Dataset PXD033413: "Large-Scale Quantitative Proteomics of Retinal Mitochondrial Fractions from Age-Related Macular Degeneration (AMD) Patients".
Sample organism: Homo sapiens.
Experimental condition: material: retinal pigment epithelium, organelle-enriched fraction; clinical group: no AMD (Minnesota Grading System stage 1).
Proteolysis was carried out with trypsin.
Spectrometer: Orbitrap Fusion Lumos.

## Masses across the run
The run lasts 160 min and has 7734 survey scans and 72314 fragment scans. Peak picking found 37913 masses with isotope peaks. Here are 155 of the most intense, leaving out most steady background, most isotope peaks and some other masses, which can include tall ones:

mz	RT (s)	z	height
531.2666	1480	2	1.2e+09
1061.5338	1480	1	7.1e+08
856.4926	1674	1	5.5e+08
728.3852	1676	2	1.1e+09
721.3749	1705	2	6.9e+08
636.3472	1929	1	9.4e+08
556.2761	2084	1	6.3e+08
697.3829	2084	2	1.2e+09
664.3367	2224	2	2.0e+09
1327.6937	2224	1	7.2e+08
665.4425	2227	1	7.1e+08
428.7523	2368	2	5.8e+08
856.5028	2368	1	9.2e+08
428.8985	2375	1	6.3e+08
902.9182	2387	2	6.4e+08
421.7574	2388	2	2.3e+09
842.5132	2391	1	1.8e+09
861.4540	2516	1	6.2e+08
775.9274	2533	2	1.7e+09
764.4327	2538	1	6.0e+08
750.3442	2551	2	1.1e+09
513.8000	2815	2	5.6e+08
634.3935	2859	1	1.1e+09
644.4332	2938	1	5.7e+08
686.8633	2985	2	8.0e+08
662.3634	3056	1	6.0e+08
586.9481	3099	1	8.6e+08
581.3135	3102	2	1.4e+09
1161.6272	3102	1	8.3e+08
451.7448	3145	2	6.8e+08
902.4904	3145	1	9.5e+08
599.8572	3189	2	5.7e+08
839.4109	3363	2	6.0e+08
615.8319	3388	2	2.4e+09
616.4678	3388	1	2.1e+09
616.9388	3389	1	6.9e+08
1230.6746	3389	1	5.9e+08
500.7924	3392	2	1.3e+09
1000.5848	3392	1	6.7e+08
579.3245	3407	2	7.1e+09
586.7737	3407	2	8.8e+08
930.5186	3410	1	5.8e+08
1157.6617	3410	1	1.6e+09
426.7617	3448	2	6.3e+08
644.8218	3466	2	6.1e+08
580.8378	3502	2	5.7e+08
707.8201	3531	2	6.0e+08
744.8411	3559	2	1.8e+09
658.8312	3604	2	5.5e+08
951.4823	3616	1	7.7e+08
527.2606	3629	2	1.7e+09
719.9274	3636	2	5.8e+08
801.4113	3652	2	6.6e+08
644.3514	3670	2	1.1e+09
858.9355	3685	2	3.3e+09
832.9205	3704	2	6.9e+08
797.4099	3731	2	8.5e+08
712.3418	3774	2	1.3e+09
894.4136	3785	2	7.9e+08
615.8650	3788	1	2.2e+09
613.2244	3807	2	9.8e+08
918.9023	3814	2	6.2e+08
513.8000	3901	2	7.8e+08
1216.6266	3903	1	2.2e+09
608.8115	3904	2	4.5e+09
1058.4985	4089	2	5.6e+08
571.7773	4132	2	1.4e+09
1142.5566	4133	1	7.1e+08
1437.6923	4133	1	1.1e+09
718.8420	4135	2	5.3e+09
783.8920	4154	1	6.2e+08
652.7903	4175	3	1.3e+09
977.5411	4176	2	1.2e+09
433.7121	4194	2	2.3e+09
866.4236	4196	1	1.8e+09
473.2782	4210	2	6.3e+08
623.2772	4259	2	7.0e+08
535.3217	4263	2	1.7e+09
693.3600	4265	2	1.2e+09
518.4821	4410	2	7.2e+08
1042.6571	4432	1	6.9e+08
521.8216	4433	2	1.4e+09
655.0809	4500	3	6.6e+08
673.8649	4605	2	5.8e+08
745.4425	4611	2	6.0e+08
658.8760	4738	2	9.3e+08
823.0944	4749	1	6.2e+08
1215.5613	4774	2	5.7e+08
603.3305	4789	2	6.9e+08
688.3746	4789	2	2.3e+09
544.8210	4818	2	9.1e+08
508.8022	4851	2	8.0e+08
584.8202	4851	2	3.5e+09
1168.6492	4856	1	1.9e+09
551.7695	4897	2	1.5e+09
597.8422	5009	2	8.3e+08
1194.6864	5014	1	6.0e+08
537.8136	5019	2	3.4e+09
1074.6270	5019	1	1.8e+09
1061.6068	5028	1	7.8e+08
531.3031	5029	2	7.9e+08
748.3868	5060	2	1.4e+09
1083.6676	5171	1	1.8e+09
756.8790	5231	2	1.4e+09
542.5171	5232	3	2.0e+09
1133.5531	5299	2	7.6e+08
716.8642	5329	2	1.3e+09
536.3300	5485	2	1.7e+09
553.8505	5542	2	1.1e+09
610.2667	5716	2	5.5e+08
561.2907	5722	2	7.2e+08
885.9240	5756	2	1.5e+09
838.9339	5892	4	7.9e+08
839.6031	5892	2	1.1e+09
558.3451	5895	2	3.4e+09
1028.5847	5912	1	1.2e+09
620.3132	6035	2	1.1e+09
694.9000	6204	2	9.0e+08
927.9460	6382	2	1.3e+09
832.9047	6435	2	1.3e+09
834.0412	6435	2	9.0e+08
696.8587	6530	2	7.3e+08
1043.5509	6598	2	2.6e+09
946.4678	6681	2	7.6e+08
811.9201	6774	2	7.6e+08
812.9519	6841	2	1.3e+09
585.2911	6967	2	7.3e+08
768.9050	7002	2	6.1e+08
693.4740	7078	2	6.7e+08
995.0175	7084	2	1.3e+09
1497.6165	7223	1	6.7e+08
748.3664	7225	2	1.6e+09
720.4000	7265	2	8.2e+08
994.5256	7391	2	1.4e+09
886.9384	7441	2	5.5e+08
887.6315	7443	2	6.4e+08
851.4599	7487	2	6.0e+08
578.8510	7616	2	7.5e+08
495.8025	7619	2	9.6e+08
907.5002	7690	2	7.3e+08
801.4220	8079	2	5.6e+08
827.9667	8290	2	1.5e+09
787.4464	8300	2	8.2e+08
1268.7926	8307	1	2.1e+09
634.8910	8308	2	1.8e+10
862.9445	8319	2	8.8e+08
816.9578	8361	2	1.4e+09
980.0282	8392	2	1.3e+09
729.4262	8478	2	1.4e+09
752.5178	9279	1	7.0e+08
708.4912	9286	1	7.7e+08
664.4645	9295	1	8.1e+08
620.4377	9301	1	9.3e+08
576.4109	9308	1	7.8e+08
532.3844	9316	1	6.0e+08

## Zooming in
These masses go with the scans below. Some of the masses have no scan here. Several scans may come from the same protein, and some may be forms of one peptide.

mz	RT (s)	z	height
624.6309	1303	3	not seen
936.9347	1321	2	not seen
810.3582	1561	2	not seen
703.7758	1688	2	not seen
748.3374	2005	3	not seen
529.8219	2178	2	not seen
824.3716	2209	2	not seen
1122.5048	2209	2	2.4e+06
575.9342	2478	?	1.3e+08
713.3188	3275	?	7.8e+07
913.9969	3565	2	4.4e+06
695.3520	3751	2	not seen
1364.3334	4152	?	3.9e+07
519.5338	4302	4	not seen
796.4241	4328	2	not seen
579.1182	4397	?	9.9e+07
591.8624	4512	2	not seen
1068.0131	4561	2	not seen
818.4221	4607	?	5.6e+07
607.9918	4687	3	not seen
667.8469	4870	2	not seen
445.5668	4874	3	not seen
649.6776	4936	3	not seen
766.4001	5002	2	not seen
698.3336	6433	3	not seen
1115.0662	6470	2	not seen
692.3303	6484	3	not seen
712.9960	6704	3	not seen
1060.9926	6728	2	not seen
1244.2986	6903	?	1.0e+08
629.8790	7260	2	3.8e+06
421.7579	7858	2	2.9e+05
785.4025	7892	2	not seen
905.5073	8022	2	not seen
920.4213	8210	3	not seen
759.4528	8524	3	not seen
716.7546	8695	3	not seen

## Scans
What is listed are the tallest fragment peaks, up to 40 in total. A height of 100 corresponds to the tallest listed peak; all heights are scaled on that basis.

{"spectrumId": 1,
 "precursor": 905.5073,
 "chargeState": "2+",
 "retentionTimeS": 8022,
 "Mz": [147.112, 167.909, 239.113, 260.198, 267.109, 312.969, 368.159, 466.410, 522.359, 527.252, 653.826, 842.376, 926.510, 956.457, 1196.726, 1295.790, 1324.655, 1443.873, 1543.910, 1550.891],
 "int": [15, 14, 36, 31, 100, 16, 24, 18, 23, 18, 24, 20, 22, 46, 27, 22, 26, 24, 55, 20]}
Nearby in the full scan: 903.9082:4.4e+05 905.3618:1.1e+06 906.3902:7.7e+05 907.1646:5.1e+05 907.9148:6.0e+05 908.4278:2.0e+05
Marked peaks:
147.112  y1
239.113  a2
260.198  y2
267.109  b2
368.159  b3
527.252  b9²⁺
653.826  b12-H2O²⁺
956.457  b8
1196.726  y11
1295.790  y12
1324.655  b12
1543.910  y14
Proposed peptides:
* HETFVDINPLTGIILK (almost certain)

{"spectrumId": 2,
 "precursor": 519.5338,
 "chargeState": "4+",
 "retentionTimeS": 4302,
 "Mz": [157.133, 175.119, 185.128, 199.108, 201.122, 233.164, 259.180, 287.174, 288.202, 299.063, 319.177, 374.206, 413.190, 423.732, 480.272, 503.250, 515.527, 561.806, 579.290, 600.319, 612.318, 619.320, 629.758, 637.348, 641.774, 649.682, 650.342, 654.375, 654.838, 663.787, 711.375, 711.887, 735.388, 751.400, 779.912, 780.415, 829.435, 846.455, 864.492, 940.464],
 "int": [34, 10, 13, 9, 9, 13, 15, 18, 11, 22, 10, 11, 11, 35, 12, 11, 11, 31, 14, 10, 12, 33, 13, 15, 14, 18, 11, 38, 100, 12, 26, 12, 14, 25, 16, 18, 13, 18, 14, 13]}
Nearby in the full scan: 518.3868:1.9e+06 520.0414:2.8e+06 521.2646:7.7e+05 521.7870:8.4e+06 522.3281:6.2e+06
Marked peaks:
157.133  int(IA-CO)
175.119  y1
185.128  int(IA)
319.177  b5-NH3²⁺
374.206  int(YLP)
413.190  int(FQH)
423.732  y7²⁺
480.272  y8²⁺
561.806  y9²⁺
619.320  y10²⁺
637.348  b5-NH3
649.682  y16³⁺
654.375  b5
654.838  y11²⁺
711.375  y12²⁺
779.912  y13²⁺
780.415  y13²⁺ iso1
829.435  y7-NH3
846.455  y7
Proposed peptides:
* KLFQHIADYLPSYARPR (almost certain)

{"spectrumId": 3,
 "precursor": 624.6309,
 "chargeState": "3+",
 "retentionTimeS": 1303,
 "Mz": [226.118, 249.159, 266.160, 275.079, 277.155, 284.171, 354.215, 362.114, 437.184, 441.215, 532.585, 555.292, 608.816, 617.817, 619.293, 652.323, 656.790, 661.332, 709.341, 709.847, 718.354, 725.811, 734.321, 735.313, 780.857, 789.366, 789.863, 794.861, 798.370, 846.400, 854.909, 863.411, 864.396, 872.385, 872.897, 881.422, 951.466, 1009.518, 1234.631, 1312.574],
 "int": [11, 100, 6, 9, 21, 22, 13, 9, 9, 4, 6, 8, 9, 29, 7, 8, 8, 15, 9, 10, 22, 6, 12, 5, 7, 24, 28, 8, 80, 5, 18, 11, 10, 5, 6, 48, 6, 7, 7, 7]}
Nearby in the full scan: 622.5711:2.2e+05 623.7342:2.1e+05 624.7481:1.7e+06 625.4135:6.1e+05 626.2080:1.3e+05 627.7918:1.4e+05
Marked peaks:
226.118  int(PQ)
249.159  a2
266.160  y2-H2O
275.079  int(C(+57.02)N)
277.155  b2
284.171  y2
354.215  int(PQK)
362.114  int(C(+57.02)NS)
437.184  b3
441.215  y7²⁺
532.585  y13³⁺
608.816  y10-H2O²⁺
617.817  y10²⁺
661.332  y11²⁺
709.847  y12-NH3²⁺
718.354  y12²⁺
735.313  b6
789.366  y13-H2O²⁺
789.863  y13-NH3²⁺
794.861  b13²⁺
798.370  y13²⁺
846.400  y14-NH3²⁺
854.909  y14²⁺
863.411  y7-H2O
864.396  y7-NH3
881.422  y7
1009.518  y8
1234.631  y10
Proposed peptides:
* YLC(+57.02)NSPQKPNDRDHK (almost certain)

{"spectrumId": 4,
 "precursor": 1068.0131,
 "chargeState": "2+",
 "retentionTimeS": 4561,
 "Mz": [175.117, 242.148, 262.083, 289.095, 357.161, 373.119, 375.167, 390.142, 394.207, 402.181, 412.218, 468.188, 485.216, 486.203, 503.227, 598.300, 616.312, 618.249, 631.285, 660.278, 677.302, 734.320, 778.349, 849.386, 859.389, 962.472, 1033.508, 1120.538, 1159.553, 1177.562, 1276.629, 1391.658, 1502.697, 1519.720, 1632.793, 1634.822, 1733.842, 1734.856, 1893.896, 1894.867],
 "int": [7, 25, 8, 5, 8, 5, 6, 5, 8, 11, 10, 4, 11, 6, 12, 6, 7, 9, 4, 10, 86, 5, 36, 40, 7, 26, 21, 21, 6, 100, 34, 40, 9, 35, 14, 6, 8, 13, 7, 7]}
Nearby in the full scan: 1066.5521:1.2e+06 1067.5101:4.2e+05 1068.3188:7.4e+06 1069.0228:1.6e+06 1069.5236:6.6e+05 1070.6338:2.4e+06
Marked peaks:
175.117  y1
242.148  b2
262.083  int(C(+57.02)T)
289.095  int(QC(+57.02))
357.161  int(C(+57.02)TL-H2O)
375.167  int(C(+57.02)TL)
390.142  int(QC(+57.02)T)
402.181  b3
485.216  b4-H2O
486.203  b4-NH3
503.227  b4
598.300  b5-H2O
616.312  b5
660.278  y6-NH3
677.302  y6
778.349  y7
849.386  y8
859.389  b7
962.472  y9
1033.508  y10
1120.538  y11
1159.553  y12-H2O
1177.562  y12
1276.629  y13
1391.658  y14
1502.697  y15-NH3
1519.720  y15
1632.793  y16
1733.842  y17
1734.856  y17 iso1
Proposed peptides:
* IQC(+57.02)TLQDVGSALATPC(+57.02)SSAR (almost certain)

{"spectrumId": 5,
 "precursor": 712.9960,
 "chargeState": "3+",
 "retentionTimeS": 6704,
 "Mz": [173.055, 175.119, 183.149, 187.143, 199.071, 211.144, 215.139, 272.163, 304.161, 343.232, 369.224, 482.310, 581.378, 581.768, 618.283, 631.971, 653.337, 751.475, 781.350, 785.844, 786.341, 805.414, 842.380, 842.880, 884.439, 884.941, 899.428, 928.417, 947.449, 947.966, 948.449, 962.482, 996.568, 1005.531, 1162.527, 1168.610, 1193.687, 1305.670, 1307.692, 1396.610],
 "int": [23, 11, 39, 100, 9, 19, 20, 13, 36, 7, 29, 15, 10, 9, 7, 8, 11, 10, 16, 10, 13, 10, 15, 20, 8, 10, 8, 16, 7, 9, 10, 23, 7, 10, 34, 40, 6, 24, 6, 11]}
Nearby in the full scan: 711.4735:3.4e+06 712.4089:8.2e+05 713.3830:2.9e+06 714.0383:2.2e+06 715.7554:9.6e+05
Marked peaks:
175.119  y1
304.161  y2
581.768  y9²⁺
618.283  y5
781.350  y6
786.341  y12²⁺
842.880  y13²⁺
899.428  y14²⁺
928.417  y7
1162.527  y9
Proposed peptides:
* NGAPIIM(+15.99)S(+27.99)FPHFYQADER (highly likely)

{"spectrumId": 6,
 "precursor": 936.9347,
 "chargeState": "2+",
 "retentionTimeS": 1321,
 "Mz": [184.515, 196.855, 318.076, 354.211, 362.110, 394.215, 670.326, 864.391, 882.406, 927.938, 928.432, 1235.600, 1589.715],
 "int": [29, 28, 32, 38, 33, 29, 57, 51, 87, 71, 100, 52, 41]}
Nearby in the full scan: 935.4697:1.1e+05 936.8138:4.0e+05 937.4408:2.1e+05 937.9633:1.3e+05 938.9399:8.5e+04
Marked peaks:
354.211  int(PQK)
670.326  y5
864.391  y7-H2O
882.406  y7
927.938  p-H2O²⁺
928.432  p-NH3²⁺
1235.600  y10
1589.715  b13
Proposed peptides:
* YLC(+57.02)NSPQKPN(+0.98)DRDHK (highly likely)

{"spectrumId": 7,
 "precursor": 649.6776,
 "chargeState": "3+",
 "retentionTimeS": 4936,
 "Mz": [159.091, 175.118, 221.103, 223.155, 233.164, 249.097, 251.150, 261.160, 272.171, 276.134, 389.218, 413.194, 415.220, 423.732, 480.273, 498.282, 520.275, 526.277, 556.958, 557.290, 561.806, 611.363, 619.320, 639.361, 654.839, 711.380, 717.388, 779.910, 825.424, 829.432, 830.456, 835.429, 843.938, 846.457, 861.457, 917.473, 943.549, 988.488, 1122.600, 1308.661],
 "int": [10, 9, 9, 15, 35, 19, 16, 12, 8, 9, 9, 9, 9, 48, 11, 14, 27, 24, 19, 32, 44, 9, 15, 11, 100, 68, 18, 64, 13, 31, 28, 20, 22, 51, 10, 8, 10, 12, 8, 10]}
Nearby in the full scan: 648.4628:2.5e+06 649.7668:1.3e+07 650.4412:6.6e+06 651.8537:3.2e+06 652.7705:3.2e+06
Relative to scan 2, this peptide measures about 128.10 Da lighter. Recurring here: that scan's y7, y7²⁺, y8²⁺, y9²⁺, y10²⁺, y11²⁺, y12²⁺ and y13²⁺. Moved by the same mass: scan 2's b5 to 526.277 (b4 here).
Marked peaks:
175.118  y1
223.155  int(HI-CO)
233.164  a2
251.150  int(HI)
261.160  b2
272.171  y2
276.134  int(FQ)
389.218  b3
413.194  int(FQH)
415.220  y7-NH3²⁺
423.732  y7²⁺
480.273  y8²⁺
498.282  a4
520.275  y13³⁺
526.277  b4
561.806  y9²⁺
611.363  a5
619.320  y10²⁺
639.361  b5
654.839  y11²⁺
711.380  y12²⁺
779.910  y13²⁺
825.424  b7
829.432  y7-NH3
835.429  y14-NH3²⁺
843.938  y14²⁺
846.457  y7
917.473  y15²⁺
988.488  b8
1122.600  y9
1308.661  y11
Proposed peptides:
* LFQHIADYLPSYARPR (almost certain)

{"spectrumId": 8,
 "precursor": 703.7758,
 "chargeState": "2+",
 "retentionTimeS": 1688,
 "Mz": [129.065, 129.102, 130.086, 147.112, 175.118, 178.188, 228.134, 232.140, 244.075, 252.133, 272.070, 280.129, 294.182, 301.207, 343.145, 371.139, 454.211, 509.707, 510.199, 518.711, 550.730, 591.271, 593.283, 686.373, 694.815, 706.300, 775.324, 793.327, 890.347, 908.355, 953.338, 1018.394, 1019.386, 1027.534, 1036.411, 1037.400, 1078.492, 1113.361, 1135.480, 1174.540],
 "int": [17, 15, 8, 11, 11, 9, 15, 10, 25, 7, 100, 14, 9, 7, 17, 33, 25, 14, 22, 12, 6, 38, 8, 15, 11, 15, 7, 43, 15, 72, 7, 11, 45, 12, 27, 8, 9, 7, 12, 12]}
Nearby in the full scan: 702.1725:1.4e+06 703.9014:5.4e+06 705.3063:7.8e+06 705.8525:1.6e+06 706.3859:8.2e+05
Marked peaks:
129.102  y1-H2O
130.086  y1-NH3
147.112  y1
228.134  int(VQ)
244.075  a2
272.070  b2
294.182  y2
343.145  a3
371.139  b3
454.211  y3
509.707  y8-H2O²⁺
510.199  y8-NH3²⁺
518.711  y8²⁺
591.271  y4
706.300  y5
775.324  y6-H2O
793.327  y6
890.347  y7-H2O
908.355  y7
953.338  b8
1018.394  y8-H2O
1019.386  y8-NH3
1036.411  y8
1113.361  b9
1135.480  y9
Proposed peptides:
* (-17.03)-QC(+57.02)VQDSDHC(+57.02)FK (almost certain)

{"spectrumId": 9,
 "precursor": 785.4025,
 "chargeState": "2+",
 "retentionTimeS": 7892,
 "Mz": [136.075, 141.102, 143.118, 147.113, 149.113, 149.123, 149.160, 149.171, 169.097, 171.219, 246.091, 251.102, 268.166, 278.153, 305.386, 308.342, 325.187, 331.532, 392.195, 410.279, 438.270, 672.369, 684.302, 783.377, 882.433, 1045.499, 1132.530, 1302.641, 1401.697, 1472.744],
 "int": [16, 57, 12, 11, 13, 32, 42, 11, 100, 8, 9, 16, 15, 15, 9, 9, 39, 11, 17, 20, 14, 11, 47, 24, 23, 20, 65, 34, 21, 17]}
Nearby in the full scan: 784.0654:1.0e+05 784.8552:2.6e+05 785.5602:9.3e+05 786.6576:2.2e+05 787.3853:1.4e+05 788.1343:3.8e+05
Marked peaks:
136.075  imm Y
141.102  a2
147.113  y1
169.097  b2
246.091  int(NM)
251.102  int(SY)
268.166  b3
278.153  y2
325.187  b4
392.195  y3
410.279  a5
438.270  b5
684.302  y5
783.377  y6
882.433  y7
1045.499  y8
1132.530  y9
1302.641  y11
1401.697  y12
1472.744  y13
Proposed peptides:
* PAVGISYVVYENMK (almost certain)

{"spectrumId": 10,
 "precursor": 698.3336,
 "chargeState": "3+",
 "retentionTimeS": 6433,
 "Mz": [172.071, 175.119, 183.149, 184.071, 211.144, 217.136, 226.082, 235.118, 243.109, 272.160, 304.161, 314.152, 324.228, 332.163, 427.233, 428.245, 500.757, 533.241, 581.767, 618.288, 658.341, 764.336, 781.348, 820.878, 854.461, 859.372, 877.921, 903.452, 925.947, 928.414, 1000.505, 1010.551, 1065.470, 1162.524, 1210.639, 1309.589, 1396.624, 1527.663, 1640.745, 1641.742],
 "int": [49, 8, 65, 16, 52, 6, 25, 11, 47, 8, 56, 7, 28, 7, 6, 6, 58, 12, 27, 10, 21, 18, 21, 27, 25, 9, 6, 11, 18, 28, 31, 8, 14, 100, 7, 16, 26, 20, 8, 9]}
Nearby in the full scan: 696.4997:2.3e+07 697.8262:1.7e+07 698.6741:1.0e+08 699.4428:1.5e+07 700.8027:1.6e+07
Relative to scan 5, the neutral mass is about 43.99 Da lighter. Recurring here: that scan's y1, y2, y5, y6, y7, y9 and y9²⁺. Moved by the same mass, divided by the ion's charge: scan 5's y12²⁺ to 764.336, y13²⁺ to 820.878.
Marked peaks:
172.071  b2
175.119  y1
183.149  int(PI-CO)
211.144  int(PI)
226.082  b3-NH3
235.118  int(PH)
243.109  b3
304.161  y2
314.152  int(IMS-H2O)
324.228  int(PII)
332.163  int(IMS)
533.241  y8²⁺
581.767  y9²⁺
618.288  y5
764.336  y12²⁺
781.348  y6
820.878  y13²⁺
925.947  y15²⁺
928.414  y7
1065.470  y8
1162.524  y9
1309.589  y10
1396.624  y11
1527.663  y12
1640.745  y13
1641.742  y13 iso1
Proposed peptides:
* NGAPIIMSFPHFYQADER (almost certain)

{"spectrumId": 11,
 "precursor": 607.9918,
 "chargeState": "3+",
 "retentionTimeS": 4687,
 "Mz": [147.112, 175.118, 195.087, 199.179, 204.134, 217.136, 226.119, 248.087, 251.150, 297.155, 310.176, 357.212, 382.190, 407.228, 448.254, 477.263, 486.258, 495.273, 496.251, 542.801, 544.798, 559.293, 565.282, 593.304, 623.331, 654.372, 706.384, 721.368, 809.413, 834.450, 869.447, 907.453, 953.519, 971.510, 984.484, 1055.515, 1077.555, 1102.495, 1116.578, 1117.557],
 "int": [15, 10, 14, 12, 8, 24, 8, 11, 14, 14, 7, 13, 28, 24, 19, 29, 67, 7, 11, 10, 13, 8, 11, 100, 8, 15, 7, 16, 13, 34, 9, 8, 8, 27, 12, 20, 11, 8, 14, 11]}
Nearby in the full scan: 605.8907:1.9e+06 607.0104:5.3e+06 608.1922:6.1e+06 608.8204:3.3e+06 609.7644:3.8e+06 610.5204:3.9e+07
Compared with scan 2, the neutral mass is about 253.15 Da lighter. Recurring here: that scan's b5 and y1. Shifted by that mass, divided by the ion's charge: that scan's y7 to 593.304 (y5 here), y7²⁺ to 297.155 (y5²⁺ here).
Marked peaks:
175.118  y1
297.155  y5²⁺
477.263  b8²⁺
496.251  y4
593.304  y5
654.372  b5
706.384  y6
869.447  y7
953.519  b8
984.484  y8
1055.515  y9
1116.578  b9
Proposed peptides:
* KLFQHIADYLPSYAR (almost certain)

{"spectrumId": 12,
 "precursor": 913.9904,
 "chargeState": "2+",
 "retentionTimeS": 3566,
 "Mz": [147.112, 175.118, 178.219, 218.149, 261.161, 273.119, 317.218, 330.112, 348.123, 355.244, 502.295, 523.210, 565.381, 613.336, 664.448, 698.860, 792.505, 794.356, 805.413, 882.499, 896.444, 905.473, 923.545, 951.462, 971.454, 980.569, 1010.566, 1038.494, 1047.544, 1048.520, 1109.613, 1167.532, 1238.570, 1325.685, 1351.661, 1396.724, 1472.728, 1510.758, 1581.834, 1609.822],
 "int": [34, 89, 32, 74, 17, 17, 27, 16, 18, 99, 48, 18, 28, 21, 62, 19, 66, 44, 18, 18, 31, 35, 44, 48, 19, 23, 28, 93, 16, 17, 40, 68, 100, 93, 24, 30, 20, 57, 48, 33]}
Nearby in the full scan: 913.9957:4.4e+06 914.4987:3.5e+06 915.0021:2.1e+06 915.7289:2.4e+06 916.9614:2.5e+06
Marked peaks:
147.112  y1
218.149  y2
317.218  y3
355.244  b3
502.295  y5
565.381  b5
664.448  b6
698.860  b13²⁺
792.505  b7
805.413  b15²⁺
905.473  p-NH3²⁺
923.545  b8
980.569  b9
1109.613  b10
1325.685  b12
1396.724  b13
1472.728  y14
1510.758  b14
1581.834  a15
1609.822  b15
Proposed peptides:
* RVVPLVQMGETDANVAK (almost certain)

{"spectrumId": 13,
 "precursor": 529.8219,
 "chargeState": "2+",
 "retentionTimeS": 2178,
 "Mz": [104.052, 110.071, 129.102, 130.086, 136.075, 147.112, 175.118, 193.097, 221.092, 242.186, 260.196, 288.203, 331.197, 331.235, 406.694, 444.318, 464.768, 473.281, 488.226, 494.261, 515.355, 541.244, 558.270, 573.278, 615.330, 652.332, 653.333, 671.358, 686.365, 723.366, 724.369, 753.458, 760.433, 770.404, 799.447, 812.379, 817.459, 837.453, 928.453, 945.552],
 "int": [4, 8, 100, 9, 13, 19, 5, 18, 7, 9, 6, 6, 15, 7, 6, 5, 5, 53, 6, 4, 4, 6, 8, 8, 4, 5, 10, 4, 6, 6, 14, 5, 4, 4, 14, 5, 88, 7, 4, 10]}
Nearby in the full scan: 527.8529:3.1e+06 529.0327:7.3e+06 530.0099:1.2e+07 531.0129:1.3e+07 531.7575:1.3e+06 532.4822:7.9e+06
Marked peaks:
104.052  imm M
129.102  y1-H2O
130.086  y1-NH3
147.112  y1
242.186  b2
260.196  y2
331.235  y3
444.318  y4
464.768  y9-NH3²⁺
473.281  y9²⁺
515.355  y5
615.330  b6
760.433  y7
799.447  b8
817.459  y8
945.552  y9
Proposed peptides:
* IKGNMALAIK (almost certain)
Probably mixed in: GYLASAYPSK, 2+, precursor 528.77. Ions: b2 221.092, y3 331.197, y4 494.261, y6 652.332, y7 723.366

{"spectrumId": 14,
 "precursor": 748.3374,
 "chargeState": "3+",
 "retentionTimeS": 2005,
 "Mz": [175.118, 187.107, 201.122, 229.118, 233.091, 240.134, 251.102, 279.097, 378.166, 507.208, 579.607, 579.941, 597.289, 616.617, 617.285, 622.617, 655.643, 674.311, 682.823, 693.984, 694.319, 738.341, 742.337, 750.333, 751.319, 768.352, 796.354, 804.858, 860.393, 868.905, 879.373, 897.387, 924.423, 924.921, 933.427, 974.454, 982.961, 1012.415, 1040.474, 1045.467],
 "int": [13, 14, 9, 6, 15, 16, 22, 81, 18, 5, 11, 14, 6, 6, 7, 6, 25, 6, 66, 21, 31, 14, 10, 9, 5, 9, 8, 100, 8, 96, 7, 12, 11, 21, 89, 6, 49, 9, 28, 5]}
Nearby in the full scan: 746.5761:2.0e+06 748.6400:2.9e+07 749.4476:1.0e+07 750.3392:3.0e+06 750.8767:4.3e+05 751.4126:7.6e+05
Marked peaks:
175.118  y1
201.122  int(VE-CO)
229.118  int(VE)
251.102  a2
279.097  b2
378.166  b3
507.208  b4
622.617  y15³⁺
655.643  y16³⁺
674.311  y11-NH3²⁺
682.823  y11²⁺
693.984  y17³⁺
694.319  y17³⁺ iso1
738.341  b12²⁺
742.337  p-H2O³⁺
750.333  b6
751.319  y6-NH3
768.352  y6
804.858  y13²⁺
860.393  y14-NH3²⁺
868.905  y14²⁺
879.373  b7
897.387  y7
924.423  y15-H2O²⁺
924.921  y15-NH3²⁺
933.427  y15²⁺
974.454  y16-NH3²⁺
982.961  y16²⁺
1012.415  y8
1040.474  y17²⁺
Proposed peptides:
* YDVEKDEPVRDENGYC(+57.02)VR (almost certain)

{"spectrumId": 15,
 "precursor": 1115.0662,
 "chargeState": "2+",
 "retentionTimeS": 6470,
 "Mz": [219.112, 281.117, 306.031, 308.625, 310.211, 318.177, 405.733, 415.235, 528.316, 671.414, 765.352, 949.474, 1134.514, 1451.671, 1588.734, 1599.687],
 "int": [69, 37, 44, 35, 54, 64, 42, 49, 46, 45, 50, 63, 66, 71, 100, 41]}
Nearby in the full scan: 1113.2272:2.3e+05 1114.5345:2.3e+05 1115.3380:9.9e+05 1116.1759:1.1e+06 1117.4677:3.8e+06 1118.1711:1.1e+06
Marked peaks:
219.112  b2
310.211  int(LPV)
318.177  y3
528.316  b5
765.352  y7
949.474  y17²⁺
1134.514  y10
1451.671  y13
1588.734  y14
Proposed peptides:
* FALPVLHGFITMHSC(+57.02)SINGK (highly likely)

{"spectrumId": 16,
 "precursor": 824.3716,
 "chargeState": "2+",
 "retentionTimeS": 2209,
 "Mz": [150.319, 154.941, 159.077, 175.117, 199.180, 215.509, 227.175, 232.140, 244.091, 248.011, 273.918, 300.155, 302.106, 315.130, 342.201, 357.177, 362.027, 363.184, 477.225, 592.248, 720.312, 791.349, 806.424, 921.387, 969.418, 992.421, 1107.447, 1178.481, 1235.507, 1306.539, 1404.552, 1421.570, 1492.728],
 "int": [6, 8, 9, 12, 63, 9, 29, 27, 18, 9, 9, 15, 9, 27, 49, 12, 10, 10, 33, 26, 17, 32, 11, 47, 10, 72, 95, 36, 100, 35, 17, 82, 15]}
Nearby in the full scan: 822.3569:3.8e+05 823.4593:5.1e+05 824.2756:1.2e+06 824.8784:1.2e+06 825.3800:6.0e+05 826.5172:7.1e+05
Marked peaks:
175.117  y1
199.180  a2
227.175  b2
232.140  y2
244.091  int(QD)
300.155  int(LDA)
315.130  int(AQD)
342.201  b3
357.177  int(LDAG)
921.387  y8
992.421  y9
1107.447  y10
1178.481  y11
1235.507  y12
1306.539  y13
1404.552  y14-NH3
1421.570  y14
Proposed peptides:
* LLDAGADANAQDNM(+15.99)GR (almost certain)

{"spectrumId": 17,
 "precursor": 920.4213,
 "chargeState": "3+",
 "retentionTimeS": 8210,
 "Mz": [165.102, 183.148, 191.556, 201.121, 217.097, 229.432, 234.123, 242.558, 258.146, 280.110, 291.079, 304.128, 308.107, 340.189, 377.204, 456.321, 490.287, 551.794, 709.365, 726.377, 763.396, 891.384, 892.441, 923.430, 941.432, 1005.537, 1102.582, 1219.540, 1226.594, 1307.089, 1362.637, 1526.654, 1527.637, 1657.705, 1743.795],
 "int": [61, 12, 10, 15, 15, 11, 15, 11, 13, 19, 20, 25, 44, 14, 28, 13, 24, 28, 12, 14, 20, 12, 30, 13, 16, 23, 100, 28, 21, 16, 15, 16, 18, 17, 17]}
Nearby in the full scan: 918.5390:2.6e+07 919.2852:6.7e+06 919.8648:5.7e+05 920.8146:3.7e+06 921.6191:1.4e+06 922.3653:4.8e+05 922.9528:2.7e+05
Marked peaks:
201.121  int(SI)
258.146  y2-H2O
280.110  a2
308.107  b2
340.189  int(PLE)
377.204  y3
490.287  y4
551.794  y9²⁺
763.396  y6
892.441  y7
1005.537  y8
1102.582  y9
1226.594  y21²⁺
1307.089  b22²⁺
1362.637  y11
1526.654  b13
1657.705  b14
1743.795  y14
Proposed peptides:
* FC(+57.02)SINSGLHSYMEMPLEC(+57.02)ILTEK (almost certain)

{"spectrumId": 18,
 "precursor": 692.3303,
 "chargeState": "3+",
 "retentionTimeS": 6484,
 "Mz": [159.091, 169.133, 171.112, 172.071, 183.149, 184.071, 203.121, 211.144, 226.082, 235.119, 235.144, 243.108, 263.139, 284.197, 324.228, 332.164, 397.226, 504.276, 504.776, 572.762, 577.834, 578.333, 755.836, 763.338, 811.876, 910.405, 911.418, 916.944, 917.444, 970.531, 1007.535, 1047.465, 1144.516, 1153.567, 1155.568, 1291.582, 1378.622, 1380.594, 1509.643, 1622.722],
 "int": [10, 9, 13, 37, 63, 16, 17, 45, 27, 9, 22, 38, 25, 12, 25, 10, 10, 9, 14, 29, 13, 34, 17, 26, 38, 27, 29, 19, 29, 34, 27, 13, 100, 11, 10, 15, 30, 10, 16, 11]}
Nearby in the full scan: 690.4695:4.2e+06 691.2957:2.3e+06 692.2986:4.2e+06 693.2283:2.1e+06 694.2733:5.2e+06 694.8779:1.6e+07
Compared with scan 10, the neutral mass is about 18.01 Da lighter. Recurring here: that scan's b2 and b3. Shifted by that mass, divided by the ion's charge: scan 10's y6 to 763.338, y7 to 910.405, y8 to 1047.465, y9 to 1144.516, y9²⁺ to 572.762.
Marked peaks:
172.071  b2
183.149  int(PI-CO)
211.144  int(PI)
226.082  b3-NH3
235.119  int(PH)
243.108  b3
324.228  int(PII)
332.164  int(IMS)
572.762  y9²⁺
763.338  y6
811.876  y13²⁺
910.405  y7
916.944  y15²⁺
917.444  y15²⁺ iso1
1047.465  y8
1144.516  y9
1291.582  y10
1378.622  y11
Proposed peptides:
* NGAPIIMSFPHFYQAD(-18.01)ER (more likely than not)
* NGAPIIMSFPHFYQADE(-18.01)R (less likely)

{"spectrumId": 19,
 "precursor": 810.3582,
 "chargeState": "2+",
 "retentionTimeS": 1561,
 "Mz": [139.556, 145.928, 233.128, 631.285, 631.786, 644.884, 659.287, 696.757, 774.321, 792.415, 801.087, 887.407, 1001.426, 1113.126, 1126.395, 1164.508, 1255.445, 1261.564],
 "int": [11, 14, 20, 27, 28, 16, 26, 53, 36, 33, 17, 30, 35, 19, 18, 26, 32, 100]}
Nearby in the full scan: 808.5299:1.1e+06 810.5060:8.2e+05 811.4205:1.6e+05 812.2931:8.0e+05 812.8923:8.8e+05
Marked peaks:
631.285  y10²⁺
631.786  y10²⁺ iso1
659.287  y5
774.321  y6
887.407  y7
1164.508  y9
1261.564  y10
Proposed peptides:
* AGETPYNIDC(+57.02)SHQK (highly likely)

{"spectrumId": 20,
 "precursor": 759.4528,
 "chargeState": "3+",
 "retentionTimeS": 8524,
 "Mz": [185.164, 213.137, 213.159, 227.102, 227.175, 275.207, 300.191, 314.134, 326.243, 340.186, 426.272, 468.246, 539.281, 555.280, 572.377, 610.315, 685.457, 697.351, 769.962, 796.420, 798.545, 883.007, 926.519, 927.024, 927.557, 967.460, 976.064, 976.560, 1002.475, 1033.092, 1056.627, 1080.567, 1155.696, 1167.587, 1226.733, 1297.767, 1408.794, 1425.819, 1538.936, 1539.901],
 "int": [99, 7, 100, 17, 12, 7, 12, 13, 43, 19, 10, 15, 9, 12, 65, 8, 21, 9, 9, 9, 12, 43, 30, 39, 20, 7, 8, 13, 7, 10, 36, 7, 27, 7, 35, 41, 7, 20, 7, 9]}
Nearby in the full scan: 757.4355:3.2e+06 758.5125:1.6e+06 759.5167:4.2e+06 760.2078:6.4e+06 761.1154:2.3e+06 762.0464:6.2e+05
Marked peaks:
185.164  a2
213.159  b2
227.102  int(PE)
227.175  int(LL)
275.207  y2
300.191  int(LVS)
314.134  int(SPE)
326.243  b3
340.186  int(PEL)
426.272  int(PSLK)
468.246  int(PELQ)
539.281  int(PELQA)
572.377  y5
610.315  int(PELQAA)
685.457  y6
769.962  y14²⁺
798.545  y7
883.007  y16²⁺
926.519  y17²⁺
927.024  y17²⁺ iso1
976.064  y18²⁺
976.560  y18²⁺ iso1
1056.627  y9
1155.696  y10
1226.733  y11
1297.767  y12
1408.794  y13-NH3
1425.819  y13
Proposed peptides:
* VLLVSPELQAAVEEILPSLKK (almost certain)

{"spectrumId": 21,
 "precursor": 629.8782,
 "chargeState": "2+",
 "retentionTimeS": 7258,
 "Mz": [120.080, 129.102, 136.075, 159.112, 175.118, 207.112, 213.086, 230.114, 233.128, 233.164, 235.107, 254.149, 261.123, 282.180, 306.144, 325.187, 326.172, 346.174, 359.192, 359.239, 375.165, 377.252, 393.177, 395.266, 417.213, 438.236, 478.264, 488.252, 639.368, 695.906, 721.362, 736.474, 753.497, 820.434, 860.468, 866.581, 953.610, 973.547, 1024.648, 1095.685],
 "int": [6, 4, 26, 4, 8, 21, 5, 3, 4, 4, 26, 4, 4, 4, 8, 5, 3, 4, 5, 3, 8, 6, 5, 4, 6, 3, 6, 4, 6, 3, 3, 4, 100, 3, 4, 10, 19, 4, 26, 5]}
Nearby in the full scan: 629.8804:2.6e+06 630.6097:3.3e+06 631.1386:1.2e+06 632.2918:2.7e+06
Marked peaks:
136.075  imm Y
175.118  y1
207.112  a2
230.114  int(AAS)
235.107  b2
282.180  int(LPA)
306.144  b3
359.239  y3
375.165  b4-H2O
377.252  y7²⁺
393.177  b4
395.266  int(LPAL)
488.252  b5-H2O
736.474  y7-NH3
753.497  y7
866.581  y8
953.610  y9
1024.648  y10
1095.685  y11
Proposed peptides:
* YAASLPALLLAR (almost certain)

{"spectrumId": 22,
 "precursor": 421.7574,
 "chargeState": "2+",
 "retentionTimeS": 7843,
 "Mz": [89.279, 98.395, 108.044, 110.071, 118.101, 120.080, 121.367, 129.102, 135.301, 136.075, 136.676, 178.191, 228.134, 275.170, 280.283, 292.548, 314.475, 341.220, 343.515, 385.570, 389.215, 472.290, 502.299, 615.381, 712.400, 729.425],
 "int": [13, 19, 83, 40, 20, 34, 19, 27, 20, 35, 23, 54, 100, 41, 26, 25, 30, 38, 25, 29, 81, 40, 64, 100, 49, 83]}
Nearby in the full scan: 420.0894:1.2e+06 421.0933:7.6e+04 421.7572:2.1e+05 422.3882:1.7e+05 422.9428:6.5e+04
Marked peaks:
129.102  y1-H2O
228.134  b2
275.170  y2
341.220  b3
389.215  y3
502.299  y4
615.381  y5
712.400  y6-NH3
729.425  y6
Proposed peptides:
* INLINQK (almost certain)

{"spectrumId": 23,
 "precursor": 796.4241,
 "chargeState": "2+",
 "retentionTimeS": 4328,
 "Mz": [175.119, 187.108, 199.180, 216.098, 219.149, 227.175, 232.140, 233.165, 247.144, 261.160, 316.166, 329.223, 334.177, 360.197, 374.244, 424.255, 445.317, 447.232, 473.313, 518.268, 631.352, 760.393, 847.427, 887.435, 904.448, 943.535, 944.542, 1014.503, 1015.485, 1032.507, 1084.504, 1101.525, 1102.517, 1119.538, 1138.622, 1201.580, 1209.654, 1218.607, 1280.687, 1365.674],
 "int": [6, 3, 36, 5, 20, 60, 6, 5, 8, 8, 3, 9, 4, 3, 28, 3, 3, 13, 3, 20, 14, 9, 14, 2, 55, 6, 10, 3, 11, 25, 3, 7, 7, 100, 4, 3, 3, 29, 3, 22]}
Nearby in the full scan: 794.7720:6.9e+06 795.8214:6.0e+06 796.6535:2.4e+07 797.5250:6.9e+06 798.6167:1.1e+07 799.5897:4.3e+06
Marked peaks:
175.119  y1
187.108  int(VS)
199.180  a2
216.098  int(SQ)
219.149  int(FV-CO)
227.175  b2
232.140  y2
233.165  int(LF-CO)
247.144  int(FV)
261.160  int(LF)
316.166  int(FVS-H2O)
334.177  int(FVS)
360.197  y3
374.244  b3
445.317  a4
447.232  y4
473.313  b4
518.268  y5
631.352  y6
760.393  y7
847.427  y8
904.448  y9
1014.503  y10-H2O
1015.485  y10-NH3
1032.507  y10
1101.525  y11-H2O
1102.517  y11-NH3
1119.538  y11
1201.580  y12-NH3
1218.607  y12
1365.674  y13
Proposed peptides:
* ILFVSQGSEIASQGR (almost certain)

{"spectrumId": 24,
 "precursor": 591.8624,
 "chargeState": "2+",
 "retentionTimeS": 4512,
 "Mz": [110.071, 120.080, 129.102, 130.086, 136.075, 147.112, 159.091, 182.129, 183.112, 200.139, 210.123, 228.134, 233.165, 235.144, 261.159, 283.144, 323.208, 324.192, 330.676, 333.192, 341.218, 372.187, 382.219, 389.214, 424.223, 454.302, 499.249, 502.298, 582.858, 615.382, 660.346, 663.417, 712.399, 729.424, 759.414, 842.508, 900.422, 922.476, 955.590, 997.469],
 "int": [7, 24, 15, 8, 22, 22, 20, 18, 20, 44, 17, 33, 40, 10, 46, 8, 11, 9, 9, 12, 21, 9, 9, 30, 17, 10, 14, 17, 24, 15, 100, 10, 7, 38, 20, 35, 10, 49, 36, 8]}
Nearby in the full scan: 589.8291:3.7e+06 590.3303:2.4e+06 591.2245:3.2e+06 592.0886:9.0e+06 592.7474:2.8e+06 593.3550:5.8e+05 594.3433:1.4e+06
Relative to scan 22, this peptide measures about 340.21 Da heavier. The peaks in common include that scan's y3, y4, y5 and y6.
Marked peaks:
129.102  y1-H2O
130.086  y1-NH3
147.112  y1
200.139  a2
210.123  b2-H2O
228.134  b2
323.208  b3-H2O
324.192  b3-NH3
341.218  b3
372.187  y3-NH3
389.214  y3
454.302  b4
502.298  y4
582.858  p-H2O²⁺
615.382  y5
663.417  b6-H2O
712.399  y6-NH3
729.424  y6
842.508  y7
955.590  y8
Proposed peptides:
* QVIINLINQK (almost certain)

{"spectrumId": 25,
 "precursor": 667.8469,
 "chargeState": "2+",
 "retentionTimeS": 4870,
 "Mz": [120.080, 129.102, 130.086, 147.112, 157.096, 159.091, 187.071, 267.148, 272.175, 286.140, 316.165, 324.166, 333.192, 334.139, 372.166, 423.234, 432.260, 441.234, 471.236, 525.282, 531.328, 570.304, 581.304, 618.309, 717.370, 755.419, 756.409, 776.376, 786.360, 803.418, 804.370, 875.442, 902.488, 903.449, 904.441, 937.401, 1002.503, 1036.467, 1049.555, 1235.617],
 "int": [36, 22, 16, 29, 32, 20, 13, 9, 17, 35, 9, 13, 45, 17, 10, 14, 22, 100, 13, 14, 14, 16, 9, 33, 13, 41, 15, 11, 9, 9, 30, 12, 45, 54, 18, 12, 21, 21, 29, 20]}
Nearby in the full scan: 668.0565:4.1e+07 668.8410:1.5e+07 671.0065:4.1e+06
Marked peaks:
120.080  imm F
129.102  a2
130.086  y1-NH3
147.112  y1
157.096  b2
159.091  imm W
187.071  int(GE)
286.140  b3
316.165  y2-NH3
324.166  int(SHV)
333.192  y2
334.139  int(GEF)
372.166  int(FSH)
423.234  int(SHVV)
432.260  y3
471.236  int(FSHV)
525.282  y8²⁺
531.328  y4
618.309  y10²⁺
755.419  y6
776.376  a7
786.360  b7-H2O
804.370  b7
902.488  y7
1002.503  b9
1049.555  y8
1235.617  y10
Proposed peptides:
* VGEFFSHVVWK (almost certain)

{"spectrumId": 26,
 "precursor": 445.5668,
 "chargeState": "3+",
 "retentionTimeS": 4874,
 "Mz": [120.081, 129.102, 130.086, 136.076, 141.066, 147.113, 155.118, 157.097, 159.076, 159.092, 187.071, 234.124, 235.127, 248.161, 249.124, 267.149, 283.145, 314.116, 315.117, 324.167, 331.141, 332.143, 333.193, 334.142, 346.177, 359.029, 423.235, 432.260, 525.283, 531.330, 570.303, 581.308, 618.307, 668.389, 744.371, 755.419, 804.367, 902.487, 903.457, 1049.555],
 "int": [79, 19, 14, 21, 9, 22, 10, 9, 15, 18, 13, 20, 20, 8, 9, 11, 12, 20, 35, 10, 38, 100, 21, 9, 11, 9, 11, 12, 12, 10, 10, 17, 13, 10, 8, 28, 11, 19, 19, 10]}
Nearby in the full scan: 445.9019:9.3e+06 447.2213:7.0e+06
The same neutral mass as scan 25, at another charge and at about the same time. The peaks in common include that scan's y2, y3, y4, y6, y7, y8, y8²⁺ and y10²⁺.
Marked peaks:
120.081  imm F
129.102  a2
130.086  y1-NH3
147.113  y1
157.097  b2
159.076  int(GE-CO)
159.092  imm W
187.071  int(GE)
324.167  int(SHV)
333.193  y2
334.142  int(GEF)
423.235  int(SHVV)
432.260  y3
525.283  y8²⁺
531.330  y4
618.307  y10²⁺
668.389  y5
755.419  y6
804.367  b7
902.487  y7
1049.555  y8
Proposed peptides:
* VGEFFSHVVWK (almost certain)

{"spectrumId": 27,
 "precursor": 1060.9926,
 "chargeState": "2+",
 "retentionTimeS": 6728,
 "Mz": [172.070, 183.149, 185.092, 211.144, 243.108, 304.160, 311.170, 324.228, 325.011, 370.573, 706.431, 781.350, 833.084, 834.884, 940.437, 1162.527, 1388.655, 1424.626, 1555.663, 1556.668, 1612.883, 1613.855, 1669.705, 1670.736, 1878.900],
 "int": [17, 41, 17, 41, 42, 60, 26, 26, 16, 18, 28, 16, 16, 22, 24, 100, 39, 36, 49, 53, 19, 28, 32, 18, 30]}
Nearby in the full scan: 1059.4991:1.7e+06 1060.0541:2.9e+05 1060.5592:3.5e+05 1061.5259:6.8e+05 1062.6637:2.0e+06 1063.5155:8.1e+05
Marked peaks:
172.070  b2
183.149  int(PI-CO)
211.144  int(PI)
243.108  b3
304.160  y2
324.228  int(PII)
781.350  y6
834.884  y13²⁺
1162.527  y9
1424.626  y11
1555.663  y12
1556.668  y12 iso1
1878.900  y15
Proposed peptides:
* NGAPIIMS(+27.99)FPHFYQADER (about even)

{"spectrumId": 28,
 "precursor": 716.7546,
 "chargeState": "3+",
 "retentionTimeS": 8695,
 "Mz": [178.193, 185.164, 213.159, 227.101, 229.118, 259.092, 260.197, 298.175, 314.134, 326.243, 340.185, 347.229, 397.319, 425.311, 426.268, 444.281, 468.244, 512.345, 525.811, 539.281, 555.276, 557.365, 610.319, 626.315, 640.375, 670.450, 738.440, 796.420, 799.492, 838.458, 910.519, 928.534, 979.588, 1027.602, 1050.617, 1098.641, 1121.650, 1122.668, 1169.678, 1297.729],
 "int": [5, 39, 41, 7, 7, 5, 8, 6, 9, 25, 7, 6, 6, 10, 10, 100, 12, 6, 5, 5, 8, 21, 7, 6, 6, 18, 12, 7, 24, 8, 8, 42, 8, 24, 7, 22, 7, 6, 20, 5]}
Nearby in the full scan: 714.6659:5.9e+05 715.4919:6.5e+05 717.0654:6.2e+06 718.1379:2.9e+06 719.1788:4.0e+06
Compared with scan 20, this peptide measures about 128.09 Da lighter. The peaks in common include scan 20's b2 and b3. Moved by the same mass: scan 20's y5 to 444.281 (y4 here), y6 to 557.365 (y5 here), y7 to 670.450 (y6 here), y9 to 928.534 (y8 here), y10 to 1027.602 (y9 here).
Marked peaks:
185.164  a2
213.159  b2
227.101  int(PE)
229.118  int(VE)
259.092  int(EE)
260.197  y2
298.175  int(LPS)
314.134  int(SPE)
326.243  b3
340.185  int(PEL)
347.229  y3
397.319  a4
425.311  b4
426.268  y4-H2O
444.281  y4
468.244  int(PELQ)
512.345  b5
539.281  int(PELQA)
557.365  y5
610.319  int(PELQAA)
670.450  y6
738.440  b7
799.492  y7
910.519  y8-H2O
928.534  y8
979.588  b9
1027.602  y9
1050.617  b10
1098.641  y10
1121.650  b11
1169.678  y11
1297.729  y12
Proposed peptides:
* VLLVSPELQAAVEEILPSLK (almost certain)

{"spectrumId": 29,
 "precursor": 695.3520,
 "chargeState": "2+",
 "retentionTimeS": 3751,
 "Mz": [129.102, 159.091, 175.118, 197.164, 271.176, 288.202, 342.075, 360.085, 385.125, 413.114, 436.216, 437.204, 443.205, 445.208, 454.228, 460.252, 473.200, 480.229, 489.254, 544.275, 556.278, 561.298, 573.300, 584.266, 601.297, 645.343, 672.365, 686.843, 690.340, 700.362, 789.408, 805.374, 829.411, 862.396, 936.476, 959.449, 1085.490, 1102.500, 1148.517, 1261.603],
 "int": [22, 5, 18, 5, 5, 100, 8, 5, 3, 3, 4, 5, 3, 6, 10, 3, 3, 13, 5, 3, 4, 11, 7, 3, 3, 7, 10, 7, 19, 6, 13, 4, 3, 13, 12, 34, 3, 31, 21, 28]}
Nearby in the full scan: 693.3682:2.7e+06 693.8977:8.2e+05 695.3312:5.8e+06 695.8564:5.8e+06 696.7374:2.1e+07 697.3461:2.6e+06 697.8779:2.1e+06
Marked peaks:
175.118  y1
271.176  y2-NH3
288.202  y2
436.216  b4-H2O
437.204  b4-NH3
454.228  b4
460.252  y4
473.200  int(LD(-18.01)DF)
544.275  y5-NH3
561.298  y5
573.300  a5
584.266  b5-NH3
601.297  b5
686.843  p-NH3²⁺
690.340  y6
700.362  b6
789.408  y7
829.411  b7
936.476  y8
1102.500  b10
1148.517  y10
1261.603  y11
Proposed peptides:
* KLD(-18.01)DFVETGDIR (about even)
* KLDD(-18.01)FVETGDIR (about even)

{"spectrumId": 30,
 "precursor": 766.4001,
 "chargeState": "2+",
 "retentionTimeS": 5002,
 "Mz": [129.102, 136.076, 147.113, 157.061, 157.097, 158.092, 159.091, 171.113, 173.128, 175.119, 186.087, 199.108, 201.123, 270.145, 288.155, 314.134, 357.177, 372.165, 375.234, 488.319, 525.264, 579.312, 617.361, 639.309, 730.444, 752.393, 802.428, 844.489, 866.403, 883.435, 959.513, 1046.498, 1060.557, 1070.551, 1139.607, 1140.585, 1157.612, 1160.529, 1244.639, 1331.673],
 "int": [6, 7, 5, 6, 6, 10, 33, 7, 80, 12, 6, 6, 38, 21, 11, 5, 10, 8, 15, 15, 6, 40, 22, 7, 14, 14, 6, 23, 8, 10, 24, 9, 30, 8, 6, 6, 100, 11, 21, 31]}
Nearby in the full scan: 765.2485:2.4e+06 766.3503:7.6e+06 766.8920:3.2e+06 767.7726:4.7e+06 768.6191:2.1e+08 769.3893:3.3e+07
Marked peaks:
158.092  y1-NH3
171.113  int(PT-CO)
173.128  a2
175.119  y1
199.108  int(PT)
201.123  b2
270.145  b3-H2O
288.155  b3
314.134  int(PTD)
357.177  b4-H2O
375.234  y3
488.319  y4
579.312  y10²⁺
617.361  y5
730.444  y6
844.489  y7
959.513  y8
1060.557  y9
1139.607  y10-H2O
1140.585  y10-NH3
1157.612  y10
1244.639  y11
1331.673  y12
Proposed peptides:
* SLSSPTDNLELSLR (almost certain)
Probably mixed in: NAWNYMLNNYTK, 2+, precursor 766.35. Ions: y1 147.113, b2 186.087, b3 372.165, y4 525.264, y5 639.309, y6 752.393, y7 883.435, y8 1046.498

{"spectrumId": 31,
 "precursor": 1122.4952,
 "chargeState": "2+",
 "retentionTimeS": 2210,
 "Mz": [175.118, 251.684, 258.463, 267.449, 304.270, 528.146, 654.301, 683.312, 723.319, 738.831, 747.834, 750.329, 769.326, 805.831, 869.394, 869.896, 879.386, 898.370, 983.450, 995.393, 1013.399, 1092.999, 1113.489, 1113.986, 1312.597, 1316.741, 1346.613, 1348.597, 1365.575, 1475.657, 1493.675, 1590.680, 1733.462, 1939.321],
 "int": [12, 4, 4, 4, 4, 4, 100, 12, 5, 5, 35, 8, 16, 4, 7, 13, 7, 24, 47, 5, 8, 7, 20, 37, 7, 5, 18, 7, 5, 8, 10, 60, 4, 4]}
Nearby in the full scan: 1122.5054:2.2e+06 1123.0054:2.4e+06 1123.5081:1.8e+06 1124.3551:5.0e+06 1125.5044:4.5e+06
Relative to scan 14, the neutral mass is about 0.99 Da heavier. Shared peaks include scan 14's b6 and y1. Moved by the same mass, divided by the ion's charge: that scan's y6 to 769.326, y7 to 898.370, y8 to 1013.399, y11²⁺ to 683.312, y14²⁺ to 869.394.
Marked peaks:
175.118  y1
654.301  y5
683.312  y11²⁺
738.831  y12-H2O²⁺
747.834  y12²⁺
750.329  b6
769.326  y6
869.394  y14²⁺
869.896  y14²⁺ iso1
898.370  y7
983.450  y16²⁺
995.393  y8-H2O
1013.399  y8
1113.489  p-H2O²⁺
1113.986  p-NH3²⁺
1346.613  b11
1348.597  y11-NH3
1475.657  b12
1590.680  b13
Proposed peptides:
* YDVEKDEPVRDEN(+0.98)GYC(+57.02)VR (almost certain)

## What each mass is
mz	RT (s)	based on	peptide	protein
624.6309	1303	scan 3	YLC(+57.02)NSPQKPNDRDHK	SLC27A2
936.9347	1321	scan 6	YLC(+57.02)NSPQKPN(+0.98)DRDHK	SLC27A2
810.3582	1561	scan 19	AGETPYNIDC(+57.02)SHQK	KIDINS220
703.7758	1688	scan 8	(-17.03)-QC(+57.02)VQDSDHC(+57.02)FK	NOTCH2
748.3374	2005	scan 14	YDVEKDEPVRDENGYC(+57.02)VR	SLC27A2
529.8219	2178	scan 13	IKGNMALAIK	HSDL2
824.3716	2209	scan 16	LLDAGADANAQDNM(+15.99)GR	NOTCH2
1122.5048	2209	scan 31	YDVEKDEPVRDEN(+0.98)GYC(+57.02)VR	SLC27A2
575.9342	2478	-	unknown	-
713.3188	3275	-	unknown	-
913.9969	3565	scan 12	RVVPLVQMGETDANVAK	MMAB
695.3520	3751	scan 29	KLD(-18.01)DFVETGDIR (site uncertain)	SCARB2
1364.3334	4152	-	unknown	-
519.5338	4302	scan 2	KLFQHIADYLPSYARPR	SLC27A2
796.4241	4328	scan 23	ILFVSQGSEIASQGR	UFSP2
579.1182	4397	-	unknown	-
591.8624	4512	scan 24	QVIINLINQK	SACM1L
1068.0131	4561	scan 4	IQC(+57.02)TLQDVGSALATPC(+57.02)SSAR	MMAB
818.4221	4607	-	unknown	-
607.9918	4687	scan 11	KLFQHIADYLPSYAR	SLC27A2
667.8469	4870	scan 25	VGEFFSHVVWK	SACM1L
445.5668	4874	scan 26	VGEFFSHVVWK	SACM1L
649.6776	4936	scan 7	LFQHIADYLPSYARPR	SLC27A2
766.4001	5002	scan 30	SLSSPTDNLELSLR	GIT1
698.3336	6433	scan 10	NGAPIIMSFPHFYQADER	SCARB2
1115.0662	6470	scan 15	FALPVLHGFITMHSC(+57.02)SINGK	SACM1L
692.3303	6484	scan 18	NGAPIIMSFPHFYQAD(-18.01)ER (site uncertain)	SCARB2
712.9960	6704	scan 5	NGAPIIM(+15.99)S(+27.99)FPHFYQADER	SCARB2
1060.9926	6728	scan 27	NGAPIIMS(+27.99)FPHFYQADER (only a guess)	SCARB2, if the peptide is right
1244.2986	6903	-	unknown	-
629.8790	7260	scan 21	YAASLPALLLAR	TXNDC16
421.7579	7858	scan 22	INLINQK	SACM1L
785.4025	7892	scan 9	PAVGISYVVYENMK	SLC25A24
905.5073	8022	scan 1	HETFVDINPLTGIILK	SCARB2
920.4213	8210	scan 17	FC(+57.02)SINSGLHSYMEMPLEC(+57.02)ILTEK	MET
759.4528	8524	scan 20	VLLVSPELQAAVEEILPSLKK	SLC27A2
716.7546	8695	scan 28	VLLVSPELQAAVEEILPSLK	SLC27A2

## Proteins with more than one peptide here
- Scans 1, 5, 10, 18 and 29: 3 peptides of Lysosome membrane protein 2 (SCARB2, Q14108). These scans cover residues 331-348, 363-378 and 391-402 of its 478 residues. Scan 27 may belong here too.
- Scans 2, 3, 6, 7, 11, 14, 20, 28 and 31: 7 peptides of Long-chain fatty acid transport protein 2 (SLC27A2, O14975). These scans cover residues 154-174, 318-332, 399-416 and 541-557 of its 620 residues.
- Scans 4 and 12: 2 peptides of Corrinoid adenosyltransferase MMAB (MMAB, Q96EY8). These scans cover residues 117-136 and 195-211 of its 250 residues.
- Scans 8 and 16: 2 peptides of Neurogenic locus notch homolog protein 2 (NOTCH2, Q04721). These scans cover residues 1631-1641 and 1896-1911 of its 2471 residues.
- Scans 15, 22, 24, 25 and 26: 4 peptides of Phosphatidylinositol-3-phosphatase SAC1 (SACM1L, Q9NTJ5). These scans cover residues 81-91, 185-204 and 302-311 of its 587 residues.